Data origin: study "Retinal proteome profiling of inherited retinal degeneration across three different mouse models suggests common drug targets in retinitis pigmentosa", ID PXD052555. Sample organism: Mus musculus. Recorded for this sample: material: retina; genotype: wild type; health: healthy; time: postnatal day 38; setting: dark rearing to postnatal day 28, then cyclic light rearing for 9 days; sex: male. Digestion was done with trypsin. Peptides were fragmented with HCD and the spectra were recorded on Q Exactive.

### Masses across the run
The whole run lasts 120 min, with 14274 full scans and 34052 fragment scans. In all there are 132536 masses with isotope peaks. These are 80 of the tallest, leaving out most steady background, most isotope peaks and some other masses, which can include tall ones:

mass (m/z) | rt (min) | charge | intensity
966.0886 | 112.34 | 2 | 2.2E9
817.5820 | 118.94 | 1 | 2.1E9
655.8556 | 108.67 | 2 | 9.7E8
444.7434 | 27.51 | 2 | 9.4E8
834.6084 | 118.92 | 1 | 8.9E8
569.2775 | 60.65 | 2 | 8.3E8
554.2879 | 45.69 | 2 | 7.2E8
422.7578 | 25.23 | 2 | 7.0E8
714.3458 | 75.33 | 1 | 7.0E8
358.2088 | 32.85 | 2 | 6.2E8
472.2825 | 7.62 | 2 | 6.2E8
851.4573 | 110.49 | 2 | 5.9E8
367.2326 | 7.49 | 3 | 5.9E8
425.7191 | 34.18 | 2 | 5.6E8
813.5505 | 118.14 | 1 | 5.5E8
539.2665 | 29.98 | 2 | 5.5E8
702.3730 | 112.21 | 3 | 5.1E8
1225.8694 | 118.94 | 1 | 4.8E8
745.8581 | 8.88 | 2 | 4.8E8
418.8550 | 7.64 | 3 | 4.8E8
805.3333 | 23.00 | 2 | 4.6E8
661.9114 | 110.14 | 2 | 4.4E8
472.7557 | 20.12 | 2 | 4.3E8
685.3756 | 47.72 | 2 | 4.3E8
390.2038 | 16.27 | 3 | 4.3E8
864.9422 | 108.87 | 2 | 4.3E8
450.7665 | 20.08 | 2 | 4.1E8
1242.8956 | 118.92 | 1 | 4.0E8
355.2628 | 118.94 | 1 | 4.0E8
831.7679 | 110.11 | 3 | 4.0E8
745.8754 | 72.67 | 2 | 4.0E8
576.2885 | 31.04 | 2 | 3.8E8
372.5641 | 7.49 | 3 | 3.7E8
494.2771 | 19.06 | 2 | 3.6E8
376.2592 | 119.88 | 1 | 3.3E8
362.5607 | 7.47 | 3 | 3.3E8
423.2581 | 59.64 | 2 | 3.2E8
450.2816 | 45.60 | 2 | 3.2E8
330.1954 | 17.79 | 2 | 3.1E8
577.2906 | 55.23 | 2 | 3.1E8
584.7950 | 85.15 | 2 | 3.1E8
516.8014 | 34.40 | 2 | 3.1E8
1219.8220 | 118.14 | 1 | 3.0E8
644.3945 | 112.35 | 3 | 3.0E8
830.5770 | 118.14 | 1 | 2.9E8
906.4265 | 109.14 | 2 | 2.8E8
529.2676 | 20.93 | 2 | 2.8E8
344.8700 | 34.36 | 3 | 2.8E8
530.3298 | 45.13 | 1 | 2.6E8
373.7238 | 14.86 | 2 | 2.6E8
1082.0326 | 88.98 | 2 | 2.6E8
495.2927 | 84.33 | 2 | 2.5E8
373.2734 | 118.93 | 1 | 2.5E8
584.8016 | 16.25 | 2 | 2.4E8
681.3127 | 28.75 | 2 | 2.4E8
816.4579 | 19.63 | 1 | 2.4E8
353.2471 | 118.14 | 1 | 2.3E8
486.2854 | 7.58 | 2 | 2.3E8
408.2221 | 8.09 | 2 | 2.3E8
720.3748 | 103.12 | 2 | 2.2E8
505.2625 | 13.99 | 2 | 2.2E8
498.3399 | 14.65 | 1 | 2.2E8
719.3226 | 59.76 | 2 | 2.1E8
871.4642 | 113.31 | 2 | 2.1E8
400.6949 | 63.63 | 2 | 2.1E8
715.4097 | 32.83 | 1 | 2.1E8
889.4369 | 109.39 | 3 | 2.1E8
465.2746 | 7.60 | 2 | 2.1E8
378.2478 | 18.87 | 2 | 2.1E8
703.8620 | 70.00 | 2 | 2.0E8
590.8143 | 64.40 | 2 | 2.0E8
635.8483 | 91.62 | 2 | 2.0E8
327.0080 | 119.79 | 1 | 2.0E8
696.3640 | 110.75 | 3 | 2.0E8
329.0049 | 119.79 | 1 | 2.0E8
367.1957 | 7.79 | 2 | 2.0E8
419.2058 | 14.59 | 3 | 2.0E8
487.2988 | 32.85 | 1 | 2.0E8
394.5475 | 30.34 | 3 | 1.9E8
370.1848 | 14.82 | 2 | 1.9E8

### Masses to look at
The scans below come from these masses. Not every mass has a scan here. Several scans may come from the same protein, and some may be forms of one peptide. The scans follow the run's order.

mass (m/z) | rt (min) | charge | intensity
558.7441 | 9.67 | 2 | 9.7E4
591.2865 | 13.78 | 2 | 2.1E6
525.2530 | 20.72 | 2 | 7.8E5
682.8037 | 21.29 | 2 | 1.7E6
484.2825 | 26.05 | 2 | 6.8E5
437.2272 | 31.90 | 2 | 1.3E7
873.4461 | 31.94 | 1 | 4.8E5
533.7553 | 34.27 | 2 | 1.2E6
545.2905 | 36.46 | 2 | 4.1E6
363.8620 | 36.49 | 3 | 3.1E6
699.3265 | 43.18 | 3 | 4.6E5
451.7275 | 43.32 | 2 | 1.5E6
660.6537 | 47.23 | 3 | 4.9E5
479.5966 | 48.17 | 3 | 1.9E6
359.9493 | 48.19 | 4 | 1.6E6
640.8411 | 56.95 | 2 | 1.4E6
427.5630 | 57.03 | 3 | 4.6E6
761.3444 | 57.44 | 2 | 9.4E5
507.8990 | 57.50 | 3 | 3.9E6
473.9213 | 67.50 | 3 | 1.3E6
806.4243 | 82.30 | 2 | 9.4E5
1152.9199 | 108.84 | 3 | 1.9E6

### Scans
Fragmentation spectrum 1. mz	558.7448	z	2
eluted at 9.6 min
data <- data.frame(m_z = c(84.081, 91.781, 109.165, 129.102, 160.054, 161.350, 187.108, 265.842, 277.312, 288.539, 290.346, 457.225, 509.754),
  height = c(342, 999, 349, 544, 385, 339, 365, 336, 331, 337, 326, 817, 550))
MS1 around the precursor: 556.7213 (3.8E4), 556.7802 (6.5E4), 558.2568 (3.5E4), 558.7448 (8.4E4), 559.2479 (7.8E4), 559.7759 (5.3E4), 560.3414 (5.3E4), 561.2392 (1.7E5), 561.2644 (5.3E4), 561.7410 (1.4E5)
Potential peptides:
1. SVQTC[Carbamidomethyl]FC[Carbamidomethyl]SK - 0.60
2. another sequence or form - 0.40
Marked peaks: imm. K-NH3 (84.081), y1-H2O (129.102), b2 (187.108)

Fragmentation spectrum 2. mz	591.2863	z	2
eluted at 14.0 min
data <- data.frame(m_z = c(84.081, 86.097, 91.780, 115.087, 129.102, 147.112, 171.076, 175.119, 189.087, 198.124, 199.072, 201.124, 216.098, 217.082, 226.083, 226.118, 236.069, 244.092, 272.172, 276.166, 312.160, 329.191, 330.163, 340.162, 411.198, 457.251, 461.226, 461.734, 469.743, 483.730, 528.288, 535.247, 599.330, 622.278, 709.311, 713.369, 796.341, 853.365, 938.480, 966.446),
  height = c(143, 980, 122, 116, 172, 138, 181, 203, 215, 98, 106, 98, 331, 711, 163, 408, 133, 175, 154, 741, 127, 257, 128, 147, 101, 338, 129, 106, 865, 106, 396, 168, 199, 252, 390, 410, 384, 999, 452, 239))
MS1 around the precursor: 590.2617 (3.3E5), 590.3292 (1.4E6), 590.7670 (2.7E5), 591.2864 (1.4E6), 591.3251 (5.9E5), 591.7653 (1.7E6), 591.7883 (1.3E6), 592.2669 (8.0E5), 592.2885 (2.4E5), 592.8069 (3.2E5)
Potential peptides:
1. NEPQNAAGAPGR - 0.99
Marked peaks: y1 (175.119), internal PQ-CO (198.124), a2 (216.098), b2-H2O (226.083), internal PQ (226.118), b2 (244.092), y3 (329.191), internal PQN (340.162), internal PQNA (411.198), y5 (457.251), y10-NH3^2+ (461.226), y10^2+ (469.743), y6 (528.288), y7 (599.330), y8 (713.369), y10 (938.480)

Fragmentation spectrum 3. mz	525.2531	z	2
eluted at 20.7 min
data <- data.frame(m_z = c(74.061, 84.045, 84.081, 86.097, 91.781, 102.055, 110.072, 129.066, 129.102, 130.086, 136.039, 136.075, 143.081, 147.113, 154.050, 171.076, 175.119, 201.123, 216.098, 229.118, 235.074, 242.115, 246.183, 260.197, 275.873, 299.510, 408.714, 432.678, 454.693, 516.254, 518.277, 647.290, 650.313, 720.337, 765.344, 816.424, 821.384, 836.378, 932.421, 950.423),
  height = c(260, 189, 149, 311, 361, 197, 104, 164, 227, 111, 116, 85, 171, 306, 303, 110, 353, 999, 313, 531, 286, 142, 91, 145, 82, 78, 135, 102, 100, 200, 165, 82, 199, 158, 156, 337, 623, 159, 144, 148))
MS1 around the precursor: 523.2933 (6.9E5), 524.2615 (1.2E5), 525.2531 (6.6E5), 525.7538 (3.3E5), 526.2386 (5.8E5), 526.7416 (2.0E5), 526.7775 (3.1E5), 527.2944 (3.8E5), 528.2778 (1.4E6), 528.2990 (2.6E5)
Potential peptides:
1. VETSDEEIK - 0.99
Marked peaks: imm. T (74.061), imm. E-H2O (84.045), imm. K-NH3 (84.081), imm. L/I (86.097), imm. E (102.055), y1-H2O (129.102), y1-NH3 (130.086), y1 (147.113), a2 (201.123), b2 (229.118), y2 (260.197), parent-H2O^2+ (516.254), y4 (518.277), y6 (720.337), y7 (821.384), y8-H2O (932.421), y8 (950.423)

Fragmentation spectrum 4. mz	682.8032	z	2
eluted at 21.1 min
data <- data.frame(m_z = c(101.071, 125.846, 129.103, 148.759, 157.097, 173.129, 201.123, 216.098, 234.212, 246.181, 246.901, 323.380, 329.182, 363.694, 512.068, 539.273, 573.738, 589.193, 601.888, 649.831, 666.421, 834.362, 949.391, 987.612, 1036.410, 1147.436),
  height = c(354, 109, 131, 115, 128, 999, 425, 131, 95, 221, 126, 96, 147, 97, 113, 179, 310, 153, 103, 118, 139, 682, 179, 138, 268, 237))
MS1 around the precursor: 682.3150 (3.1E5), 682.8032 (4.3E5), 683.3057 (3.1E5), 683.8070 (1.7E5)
Potential peptides:
1. TVQSDPSC[Carbamidomethyl]EDVK - 0.90
Marked peaks: imm. Q (101.071), y1-H2O (129.103), a2 (173.129), b2 (201.123), internal QS (216.098), y2 (246.181), b3 (329.182), y10-H2O^2+ (573.738), internal PSC[Carbamidomethyl]ED (589.193), y7 (834.362), y8 (949.391)

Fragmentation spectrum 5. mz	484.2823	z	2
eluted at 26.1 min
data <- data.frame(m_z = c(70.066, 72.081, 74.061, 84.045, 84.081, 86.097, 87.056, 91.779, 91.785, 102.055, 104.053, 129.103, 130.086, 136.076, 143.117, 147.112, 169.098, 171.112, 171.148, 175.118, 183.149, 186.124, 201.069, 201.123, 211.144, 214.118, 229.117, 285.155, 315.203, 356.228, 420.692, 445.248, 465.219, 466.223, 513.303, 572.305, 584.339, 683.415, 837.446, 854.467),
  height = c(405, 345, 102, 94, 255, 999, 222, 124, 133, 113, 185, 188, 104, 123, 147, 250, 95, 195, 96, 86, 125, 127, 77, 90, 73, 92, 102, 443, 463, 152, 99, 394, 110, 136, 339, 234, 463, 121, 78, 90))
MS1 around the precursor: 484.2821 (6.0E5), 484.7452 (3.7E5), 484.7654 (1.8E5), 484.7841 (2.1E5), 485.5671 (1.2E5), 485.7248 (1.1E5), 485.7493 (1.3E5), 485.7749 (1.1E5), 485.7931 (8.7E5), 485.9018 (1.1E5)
Potential peptides:
1. LGNVAPTPAK - 0.99
Marked peaks: imm. P (70.066), imm. V (72.081), imm. T (74.061), imm. K-NH3 (84.081), imm. L/I (86.097), imm. N (87.056), y1-H2O (129.103), y1-NH3 (130.086), a2 (143.117), y1 (147.112), internal AP (169.098), b2 (171.112), internal NV-CO (186.124), y2-NH3 (201.123), internal NV (214.118), b3 (285.155), y3 (315.203), y5 (513.303), y6 (584.339), y9-NH3 (837.446), y9 (854.467)

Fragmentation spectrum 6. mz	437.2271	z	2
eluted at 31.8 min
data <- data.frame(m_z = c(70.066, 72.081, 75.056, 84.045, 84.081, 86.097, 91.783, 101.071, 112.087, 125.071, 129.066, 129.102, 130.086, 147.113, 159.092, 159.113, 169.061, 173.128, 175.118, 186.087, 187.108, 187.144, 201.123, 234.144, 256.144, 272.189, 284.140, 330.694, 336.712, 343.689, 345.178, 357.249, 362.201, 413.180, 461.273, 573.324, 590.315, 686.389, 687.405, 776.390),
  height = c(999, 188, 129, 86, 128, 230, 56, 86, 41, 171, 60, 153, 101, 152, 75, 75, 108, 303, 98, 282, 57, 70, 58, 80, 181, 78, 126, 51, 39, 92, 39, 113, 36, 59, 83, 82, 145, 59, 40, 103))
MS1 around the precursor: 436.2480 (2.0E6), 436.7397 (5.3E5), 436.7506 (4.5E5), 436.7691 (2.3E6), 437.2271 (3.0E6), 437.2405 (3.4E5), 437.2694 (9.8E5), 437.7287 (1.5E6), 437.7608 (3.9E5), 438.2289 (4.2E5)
Potential peptides:
1. PWEVQSK - 0.99
Marked peaks: imm. P (70.066), imm. V (72.081), imm. E-H2O (84.045), imm. K-NH3 (84.081), imm. Q (101.071), y1-H2O (129.102), y1-NH3 (130.086), y1 (147.113), imm. W (159.092), y2 (234.144), a2 (256.144), b2 (284.140), y3-NH3 (345.178), y3 (362.201), b3 (413.180), y4 (461.273), y5 (590.315), y6 (776.390)

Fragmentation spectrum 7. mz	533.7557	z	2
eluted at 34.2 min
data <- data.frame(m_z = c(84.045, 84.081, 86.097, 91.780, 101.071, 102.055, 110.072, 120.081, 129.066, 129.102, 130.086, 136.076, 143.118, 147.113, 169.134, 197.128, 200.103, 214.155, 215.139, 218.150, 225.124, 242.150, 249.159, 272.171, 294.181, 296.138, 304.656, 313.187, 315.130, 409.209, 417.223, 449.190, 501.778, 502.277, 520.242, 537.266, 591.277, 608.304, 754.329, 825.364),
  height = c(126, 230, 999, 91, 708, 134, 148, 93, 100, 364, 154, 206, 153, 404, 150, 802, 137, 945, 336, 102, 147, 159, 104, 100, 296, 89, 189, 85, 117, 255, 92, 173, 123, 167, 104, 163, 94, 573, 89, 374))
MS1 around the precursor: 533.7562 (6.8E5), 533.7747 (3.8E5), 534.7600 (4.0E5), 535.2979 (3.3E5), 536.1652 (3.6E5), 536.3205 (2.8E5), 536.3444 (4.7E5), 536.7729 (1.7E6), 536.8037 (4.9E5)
Potential peptides:
1. [Carbamidomethyl]-ALADEYEAK - 0.85
2. another sequence or form - 0.15
Marked peaks: imm. E-H2O (84.045), imm. K-NH3 (84.081), imm. L/I (86.097), a1 (101.071), imm. E (102.055), b1 (129.066), y1-H2O (129.102), y1-NH3 (130.086), imm. Y (136.076), y1 (147.113), a2 (214.155), y2 (218.150), b2 (242.150), b3 (313.187), y6 (754.329), y7 (825.364)

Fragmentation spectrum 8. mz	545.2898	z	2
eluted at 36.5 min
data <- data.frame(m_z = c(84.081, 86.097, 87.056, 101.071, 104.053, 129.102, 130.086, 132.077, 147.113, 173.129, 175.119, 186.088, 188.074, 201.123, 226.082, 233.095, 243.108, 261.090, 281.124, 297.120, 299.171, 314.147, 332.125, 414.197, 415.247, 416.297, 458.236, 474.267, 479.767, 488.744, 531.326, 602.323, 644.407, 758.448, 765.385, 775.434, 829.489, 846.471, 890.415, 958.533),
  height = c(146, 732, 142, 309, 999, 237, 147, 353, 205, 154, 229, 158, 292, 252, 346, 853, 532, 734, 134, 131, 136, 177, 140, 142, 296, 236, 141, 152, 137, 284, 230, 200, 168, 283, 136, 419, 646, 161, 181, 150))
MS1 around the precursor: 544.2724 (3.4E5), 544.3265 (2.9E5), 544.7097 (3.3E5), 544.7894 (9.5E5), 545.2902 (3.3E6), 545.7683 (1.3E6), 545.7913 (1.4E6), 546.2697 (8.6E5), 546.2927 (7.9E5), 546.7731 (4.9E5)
Potential peptides:
1. MEANIDRIK - 0.99
Marked peaks: imm. K-NH3 (84.081), imm. L/I (86.097), imm. N (87.056), imm. M (104.053), y1-H2O (129.102), y1-NH3 (130.086), y1 (147.113), internal AN (186.088), a2 (233.095), b2 (261.090), internal ANI (299.171), b3 (332.125), internal ANID (414.197), y7^2+ (415.247), y3 (416.297), y8^2+ (479.767), y4 (531.326), y5 (644.407), y6 (758.448), y7 (829.489), y8 (958.533)

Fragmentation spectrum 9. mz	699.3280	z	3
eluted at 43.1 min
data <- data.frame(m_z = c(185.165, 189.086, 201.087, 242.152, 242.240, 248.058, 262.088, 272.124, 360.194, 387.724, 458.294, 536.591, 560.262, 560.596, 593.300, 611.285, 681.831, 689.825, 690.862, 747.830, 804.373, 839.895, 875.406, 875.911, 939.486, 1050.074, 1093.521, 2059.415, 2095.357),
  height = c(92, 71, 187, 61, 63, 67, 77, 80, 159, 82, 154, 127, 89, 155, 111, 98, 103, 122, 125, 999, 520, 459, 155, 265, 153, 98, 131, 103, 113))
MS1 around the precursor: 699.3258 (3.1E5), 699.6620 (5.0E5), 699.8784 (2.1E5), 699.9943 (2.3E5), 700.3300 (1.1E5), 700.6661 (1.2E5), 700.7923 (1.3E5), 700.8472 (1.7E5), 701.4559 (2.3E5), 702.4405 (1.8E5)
Potential peptides:
1. RLQNGEHEEAGTGDLAAEAAG - 0.90
Marked peaks: internal EA (201.087), internal LQ (242.152), internal AAE (272.124), b11^2+ (611.285), b14^2+ (747.830), b15^2+ (804.373), b16^2+ (839.895), y10 (875.406)

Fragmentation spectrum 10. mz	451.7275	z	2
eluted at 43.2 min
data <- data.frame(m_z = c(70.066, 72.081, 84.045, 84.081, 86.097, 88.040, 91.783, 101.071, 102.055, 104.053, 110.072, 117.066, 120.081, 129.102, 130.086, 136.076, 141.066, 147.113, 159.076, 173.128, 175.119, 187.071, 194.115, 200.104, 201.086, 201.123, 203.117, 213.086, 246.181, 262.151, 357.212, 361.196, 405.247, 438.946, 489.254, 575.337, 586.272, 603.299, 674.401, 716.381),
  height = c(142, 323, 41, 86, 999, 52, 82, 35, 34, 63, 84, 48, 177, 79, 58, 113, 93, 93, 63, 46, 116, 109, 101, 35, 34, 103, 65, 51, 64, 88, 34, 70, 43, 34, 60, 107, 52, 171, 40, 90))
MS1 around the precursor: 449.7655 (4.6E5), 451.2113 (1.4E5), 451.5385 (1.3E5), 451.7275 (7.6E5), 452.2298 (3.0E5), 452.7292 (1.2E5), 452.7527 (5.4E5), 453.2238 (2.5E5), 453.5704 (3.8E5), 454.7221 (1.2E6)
Potential peptides:
1. ADINQWR - 0.99
Marked peaks: imm. Q-NH3 (84.045), imm. L/I (86.097), imm. D (88.040), imm. Q (101.071), a2 (159.076), y1 (175.119), b2 (187.071), y2 (361.196), y3 (489.254), y4-NH3 (586.272), y4 (603.299), y5 (716.381)

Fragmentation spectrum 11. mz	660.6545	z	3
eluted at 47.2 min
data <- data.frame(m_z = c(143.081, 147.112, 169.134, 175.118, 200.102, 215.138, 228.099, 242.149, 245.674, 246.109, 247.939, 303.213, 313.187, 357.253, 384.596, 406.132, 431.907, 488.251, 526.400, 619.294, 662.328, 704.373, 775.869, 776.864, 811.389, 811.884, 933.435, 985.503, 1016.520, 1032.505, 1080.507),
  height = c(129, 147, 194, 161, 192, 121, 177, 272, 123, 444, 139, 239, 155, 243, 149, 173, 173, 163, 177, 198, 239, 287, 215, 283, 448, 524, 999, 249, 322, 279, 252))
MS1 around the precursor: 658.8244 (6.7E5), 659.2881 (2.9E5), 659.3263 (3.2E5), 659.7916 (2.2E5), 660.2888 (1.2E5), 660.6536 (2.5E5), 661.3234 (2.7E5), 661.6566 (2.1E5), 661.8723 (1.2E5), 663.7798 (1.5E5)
Potential peptides: not identified

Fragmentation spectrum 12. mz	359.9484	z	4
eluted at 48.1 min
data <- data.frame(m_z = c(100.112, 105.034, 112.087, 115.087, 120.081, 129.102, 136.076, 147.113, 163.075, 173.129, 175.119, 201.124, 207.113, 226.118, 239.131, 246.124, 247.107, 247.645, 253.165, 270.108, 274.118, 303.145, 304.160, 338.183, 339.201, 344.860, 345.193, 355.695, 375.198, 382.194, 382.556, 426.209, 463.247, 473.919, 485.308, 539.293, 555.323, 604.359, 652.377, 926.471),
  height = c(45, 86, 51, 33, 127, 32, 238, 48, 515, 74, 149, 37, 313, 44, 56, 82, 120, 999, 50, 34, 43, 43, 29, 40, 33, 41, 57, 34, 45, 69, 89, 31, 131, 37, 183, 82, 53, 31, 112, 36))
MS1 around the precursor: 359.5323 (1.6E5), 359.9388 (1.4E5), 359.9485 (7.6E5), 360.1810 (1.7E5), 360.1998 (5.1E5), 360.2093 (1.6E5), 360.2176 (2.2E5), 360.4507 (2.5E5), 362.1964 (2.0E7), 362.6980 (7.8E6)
Potential peptides:
1. QYLLRPGDYRR - 0.95
Marked peaks: imm. R-NH3 (112.087), imm. Y (136.076), y1 (175.119), y3-NH3^2+ (239.131), y3^2+ (247.645), internal PGD (270.108), b2-H2O (274.118), y8^3+ (344.860), parent-NH3^4+ (355.695), y6^2+ (382.194), y9^3+ (382.556), internal RPGD (426.209), b8-H2O^2+ (463.247), b8-NH3 (926.471)

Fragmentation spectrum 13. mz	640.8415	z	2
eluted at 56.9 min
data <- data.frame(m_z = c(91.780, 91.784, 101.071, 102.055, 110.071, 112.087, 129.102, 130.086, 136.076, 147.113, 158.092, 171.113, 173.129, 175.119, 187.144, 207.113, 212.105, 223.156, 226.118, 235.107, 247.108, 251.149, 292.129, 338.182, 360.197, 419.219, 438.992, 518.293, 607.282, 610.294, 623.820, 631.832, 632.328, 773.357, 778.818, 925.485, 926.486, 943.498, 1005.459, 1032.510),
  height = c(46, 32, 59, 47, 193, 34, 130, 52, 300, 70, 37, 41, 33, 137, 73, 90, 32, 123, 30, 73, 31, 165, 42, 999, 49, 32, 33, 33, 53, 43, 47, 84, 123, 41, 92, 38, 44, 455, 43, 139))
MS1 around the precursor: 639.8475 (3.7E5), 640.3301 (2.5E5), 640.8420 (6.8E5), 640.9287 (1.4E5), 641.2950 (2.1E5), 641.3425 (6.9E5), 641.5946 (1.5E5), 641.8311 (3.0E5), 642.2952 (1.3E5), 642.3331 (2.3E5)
Potential peptides:
1. QYLLRPGDYR - 0.98
Marked peaks: a1 (101.071), imm. R-NH3 (112.087), imm. Y (136.076), y1-NH3 (158.092), y1 (175.119), b2 (292.129), y2 (338.182), b4 (518.293), y5 (607.282), parent-H2O^2+ (631.832), parent-NH3^2+ (632.328), b8-H2O (925.485), b8-H2O 13C (926.486), b8 (943.498)

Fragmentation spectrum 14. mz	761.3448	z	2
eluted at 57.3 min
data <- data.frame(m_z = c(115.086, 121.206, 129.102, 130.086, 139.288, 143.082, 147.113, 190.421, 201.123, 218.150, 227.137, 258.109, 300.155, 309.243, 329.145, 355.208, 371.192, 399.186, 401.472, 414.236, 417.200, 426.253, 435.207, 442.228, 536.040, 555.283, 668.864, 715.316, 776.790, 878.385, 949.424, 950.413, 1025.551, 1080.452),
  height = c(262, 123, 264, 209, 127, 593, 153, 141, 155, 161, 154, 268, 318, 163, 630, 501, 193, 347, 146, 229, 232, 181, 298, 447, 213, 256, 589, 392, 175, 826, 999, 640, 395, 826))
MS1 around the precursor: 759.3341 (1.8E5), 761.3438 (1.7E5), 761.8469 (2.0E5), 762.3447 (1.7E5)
Potential peptides:
1. AAADLMAYC[Carbamidomethyl]EAHAK - 0.99
Marked peaks: a2 (115.086), y1-H2O (129.102), y1-NH3 (130.086), b2 (143.082), y1 (147.113), y2-NH3 (201.123), y2 (218.150), internal AAD (258.109), internal ADL (300.155), b4 (329.145), y3 (355.208), internal AADL (371.192), a5 (414.236), y4 (426.253), b5 (442.228), y5 (555.283), y6 (715.316), y7 (878.385), y8 (949.424), y9 (1080.452)

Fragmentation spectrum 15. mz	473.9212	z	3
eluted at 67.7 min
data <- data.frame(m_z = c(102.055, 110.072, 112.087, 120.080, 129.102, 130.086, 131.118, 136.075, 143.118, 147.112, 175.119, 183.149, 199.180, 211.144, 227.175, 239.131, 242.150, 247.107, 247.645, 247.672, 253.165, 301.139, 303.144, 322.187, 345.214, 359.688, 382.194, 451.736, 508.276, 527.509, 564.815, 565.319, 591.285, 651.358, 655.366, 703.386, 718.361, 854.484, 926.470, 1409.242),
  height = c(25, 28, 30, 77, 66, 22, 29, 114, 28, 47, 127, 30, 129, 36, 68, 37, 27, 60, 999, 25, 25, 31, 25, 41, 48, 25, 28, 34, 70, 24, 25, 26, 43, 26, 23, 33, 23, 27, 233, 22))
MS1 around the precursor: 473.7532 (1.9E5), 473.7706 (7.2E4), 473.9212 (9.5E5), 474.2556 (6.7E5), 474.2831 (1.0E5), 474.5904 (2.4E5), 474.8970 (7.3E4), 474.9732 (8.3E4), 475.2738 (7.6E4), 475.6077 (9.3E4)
Relative to scan 12, the neutral mass is about 17.02 Da lighter. The peaks in common include that scan's y1, y3^2+ and y6^2+.
Potential peptides:
1. [Gln->pyro-Glu]-QYLLRPGDYRR - 0.65
2. another sequence or form - 0.35
Marked peaks: imm. R-NH3 (112.087), imm. Y (136.075), y1 (175.119), internal LL-CO (199.180), internal LL (227.175), y3-NH3^2+ (239.131), a2 (247.107), y3^2+ (247.645), y6^2+ (382.194), y7-NH3^2+ (451.736), y8-NH3^2+ (508.276), y9-NH3^2+ (564.815), y9-NH3^2+ 13C (565.319), b8 (926.470)

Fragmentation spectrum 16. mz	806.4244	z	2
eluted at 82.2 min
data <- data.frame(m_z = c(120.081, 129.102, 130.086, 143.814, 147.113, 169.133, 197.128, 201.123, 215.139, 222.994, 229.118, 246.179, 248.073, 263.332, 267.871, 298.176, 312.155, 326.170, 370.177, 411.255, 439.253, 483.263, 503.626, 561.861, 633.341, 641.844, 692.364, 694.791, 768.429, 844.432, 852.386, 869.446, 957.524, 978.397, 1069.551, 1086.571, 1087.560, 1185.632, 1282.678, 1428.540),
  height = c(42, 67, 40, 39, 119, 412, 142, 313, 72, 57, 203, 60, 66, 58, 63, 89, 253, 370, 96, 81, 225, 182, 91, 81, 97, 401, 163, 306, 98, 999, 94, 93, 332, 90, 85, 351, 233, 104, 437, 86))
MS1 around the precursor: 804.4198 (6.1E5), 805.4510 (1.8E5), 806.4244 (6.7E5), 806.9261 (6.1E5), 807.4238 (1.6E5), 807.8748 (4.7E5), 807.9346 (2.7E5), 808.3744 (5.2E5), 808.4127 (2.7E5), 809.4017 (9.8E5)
Potential peptides:
1. EVTPVELPNC[Carbamidomethyl]NLVK - 0.99
Marked peaks: y1-H2O (129.102), y1-NH3 (130.086), y1 (147.113), internal PV-CO (169.133), internal PV (197.128), a2 (201.123), b2 (229.118), y2 (246.179), internal VTP (298.176), b3-H2O (312.155), internal PVE (326.170), internal PVEL (439.253), y5 (633.341), y11^2+ (641.844), y12^2+ (692.364), b7 (768.429), y7 (844.432), y8 (957.524), y9-NH3 (1069.551), y9 (1086.571), y10 (1185.632), y11 (1282.678)

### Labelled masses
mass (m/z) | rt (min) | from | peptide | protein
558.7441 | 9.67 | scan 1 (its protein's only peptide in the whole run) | SVQTC[Carbamidomethyl]FC[Carbamidomethyl]SK (uncertain) | Erc2, if the peptide is right (rests on one peptide)
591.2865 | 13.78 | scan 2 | NEPQNAAGAPGR | Rab5c
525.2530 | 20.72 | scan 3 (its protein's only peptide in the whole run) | VETSDEEIK | Ephx1 (rests on one peptide)
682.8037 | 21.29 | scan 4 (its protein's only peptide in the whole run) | TVQSDPSC[Carbamidomethyl]EDVK | Arl6 (rests on one peptide)
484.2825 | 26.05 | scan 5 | LGNVAPTPAK | Tcof1
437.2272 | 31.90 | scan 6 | PWEVQSK | Pde6a (or a close relative)
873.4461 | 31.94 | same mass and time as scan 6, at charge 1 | PWEVQSK | Pde6a (or a close relative)
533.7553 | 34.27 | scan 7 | [Carbamidomethyl]-ALADEYEAK | Pde6a (or a close relative)
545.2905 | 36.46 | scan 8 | MEANIDRIK | Gng2
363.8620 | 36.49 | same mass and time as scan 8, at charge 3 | MEANIDRIK | Gng2
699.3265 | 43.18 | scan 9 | RLQNGEHEEAGTGDLAAEAAG | Guca1a
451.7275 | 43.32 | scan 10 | ADINQWR | Nt5e
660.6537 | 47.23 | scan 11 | unknown | -
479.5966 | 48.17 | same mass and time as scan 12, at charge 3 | QYLLRPGDYRR | Cryga
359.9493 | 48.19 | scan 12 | QYLLRPGDYRR | Cryga
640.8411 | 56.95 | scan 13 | QYLLRPGDYR | Cryga
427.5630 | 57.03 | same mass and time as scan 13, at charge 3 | QYLLRPGDYR | Cryga
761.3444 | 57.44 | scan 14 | AAADLMAYC[Carbamidomethyl]EAHAK | Gng2
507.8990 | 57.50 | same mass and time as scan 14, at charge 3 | AAADLMAYC[Carbamidomethyl]EAHAK | Gng2
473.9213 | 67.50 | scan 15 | [Gln->pyro-Glu]-QYLLRPGDYRR (uncertain) | Cryga, if the peptide is right
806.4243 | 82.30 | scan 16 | EVTPVELPNC[Carbamidomethyl]NLVK | Pon1
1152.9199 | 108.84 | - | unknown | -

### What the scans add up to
- Scans 6 and 7: 2 peptides of Rod cGMP-specific 3',5'-cyclic phosphodiesterase subunit alpha (Pde6a, P27664). These scans cover residues 727-733 and 811-819 of its 859 residues. Each could also come from a close relative.
- Scans 8 and 14: 2 peptides of Guanine nucleotide-binding protein G(I)/G(S)/G(O) subunit gamma-2 (Gng2, P63213). These scans cover residues 21-29 and 33-46 of its 71 residues.
- Scans 12 and 13: 2 peptides of Gamma-crystallin A (Cryga, P04345). These scans cover residues 143-153 of its 174 residues. Scan 15 may belong here too.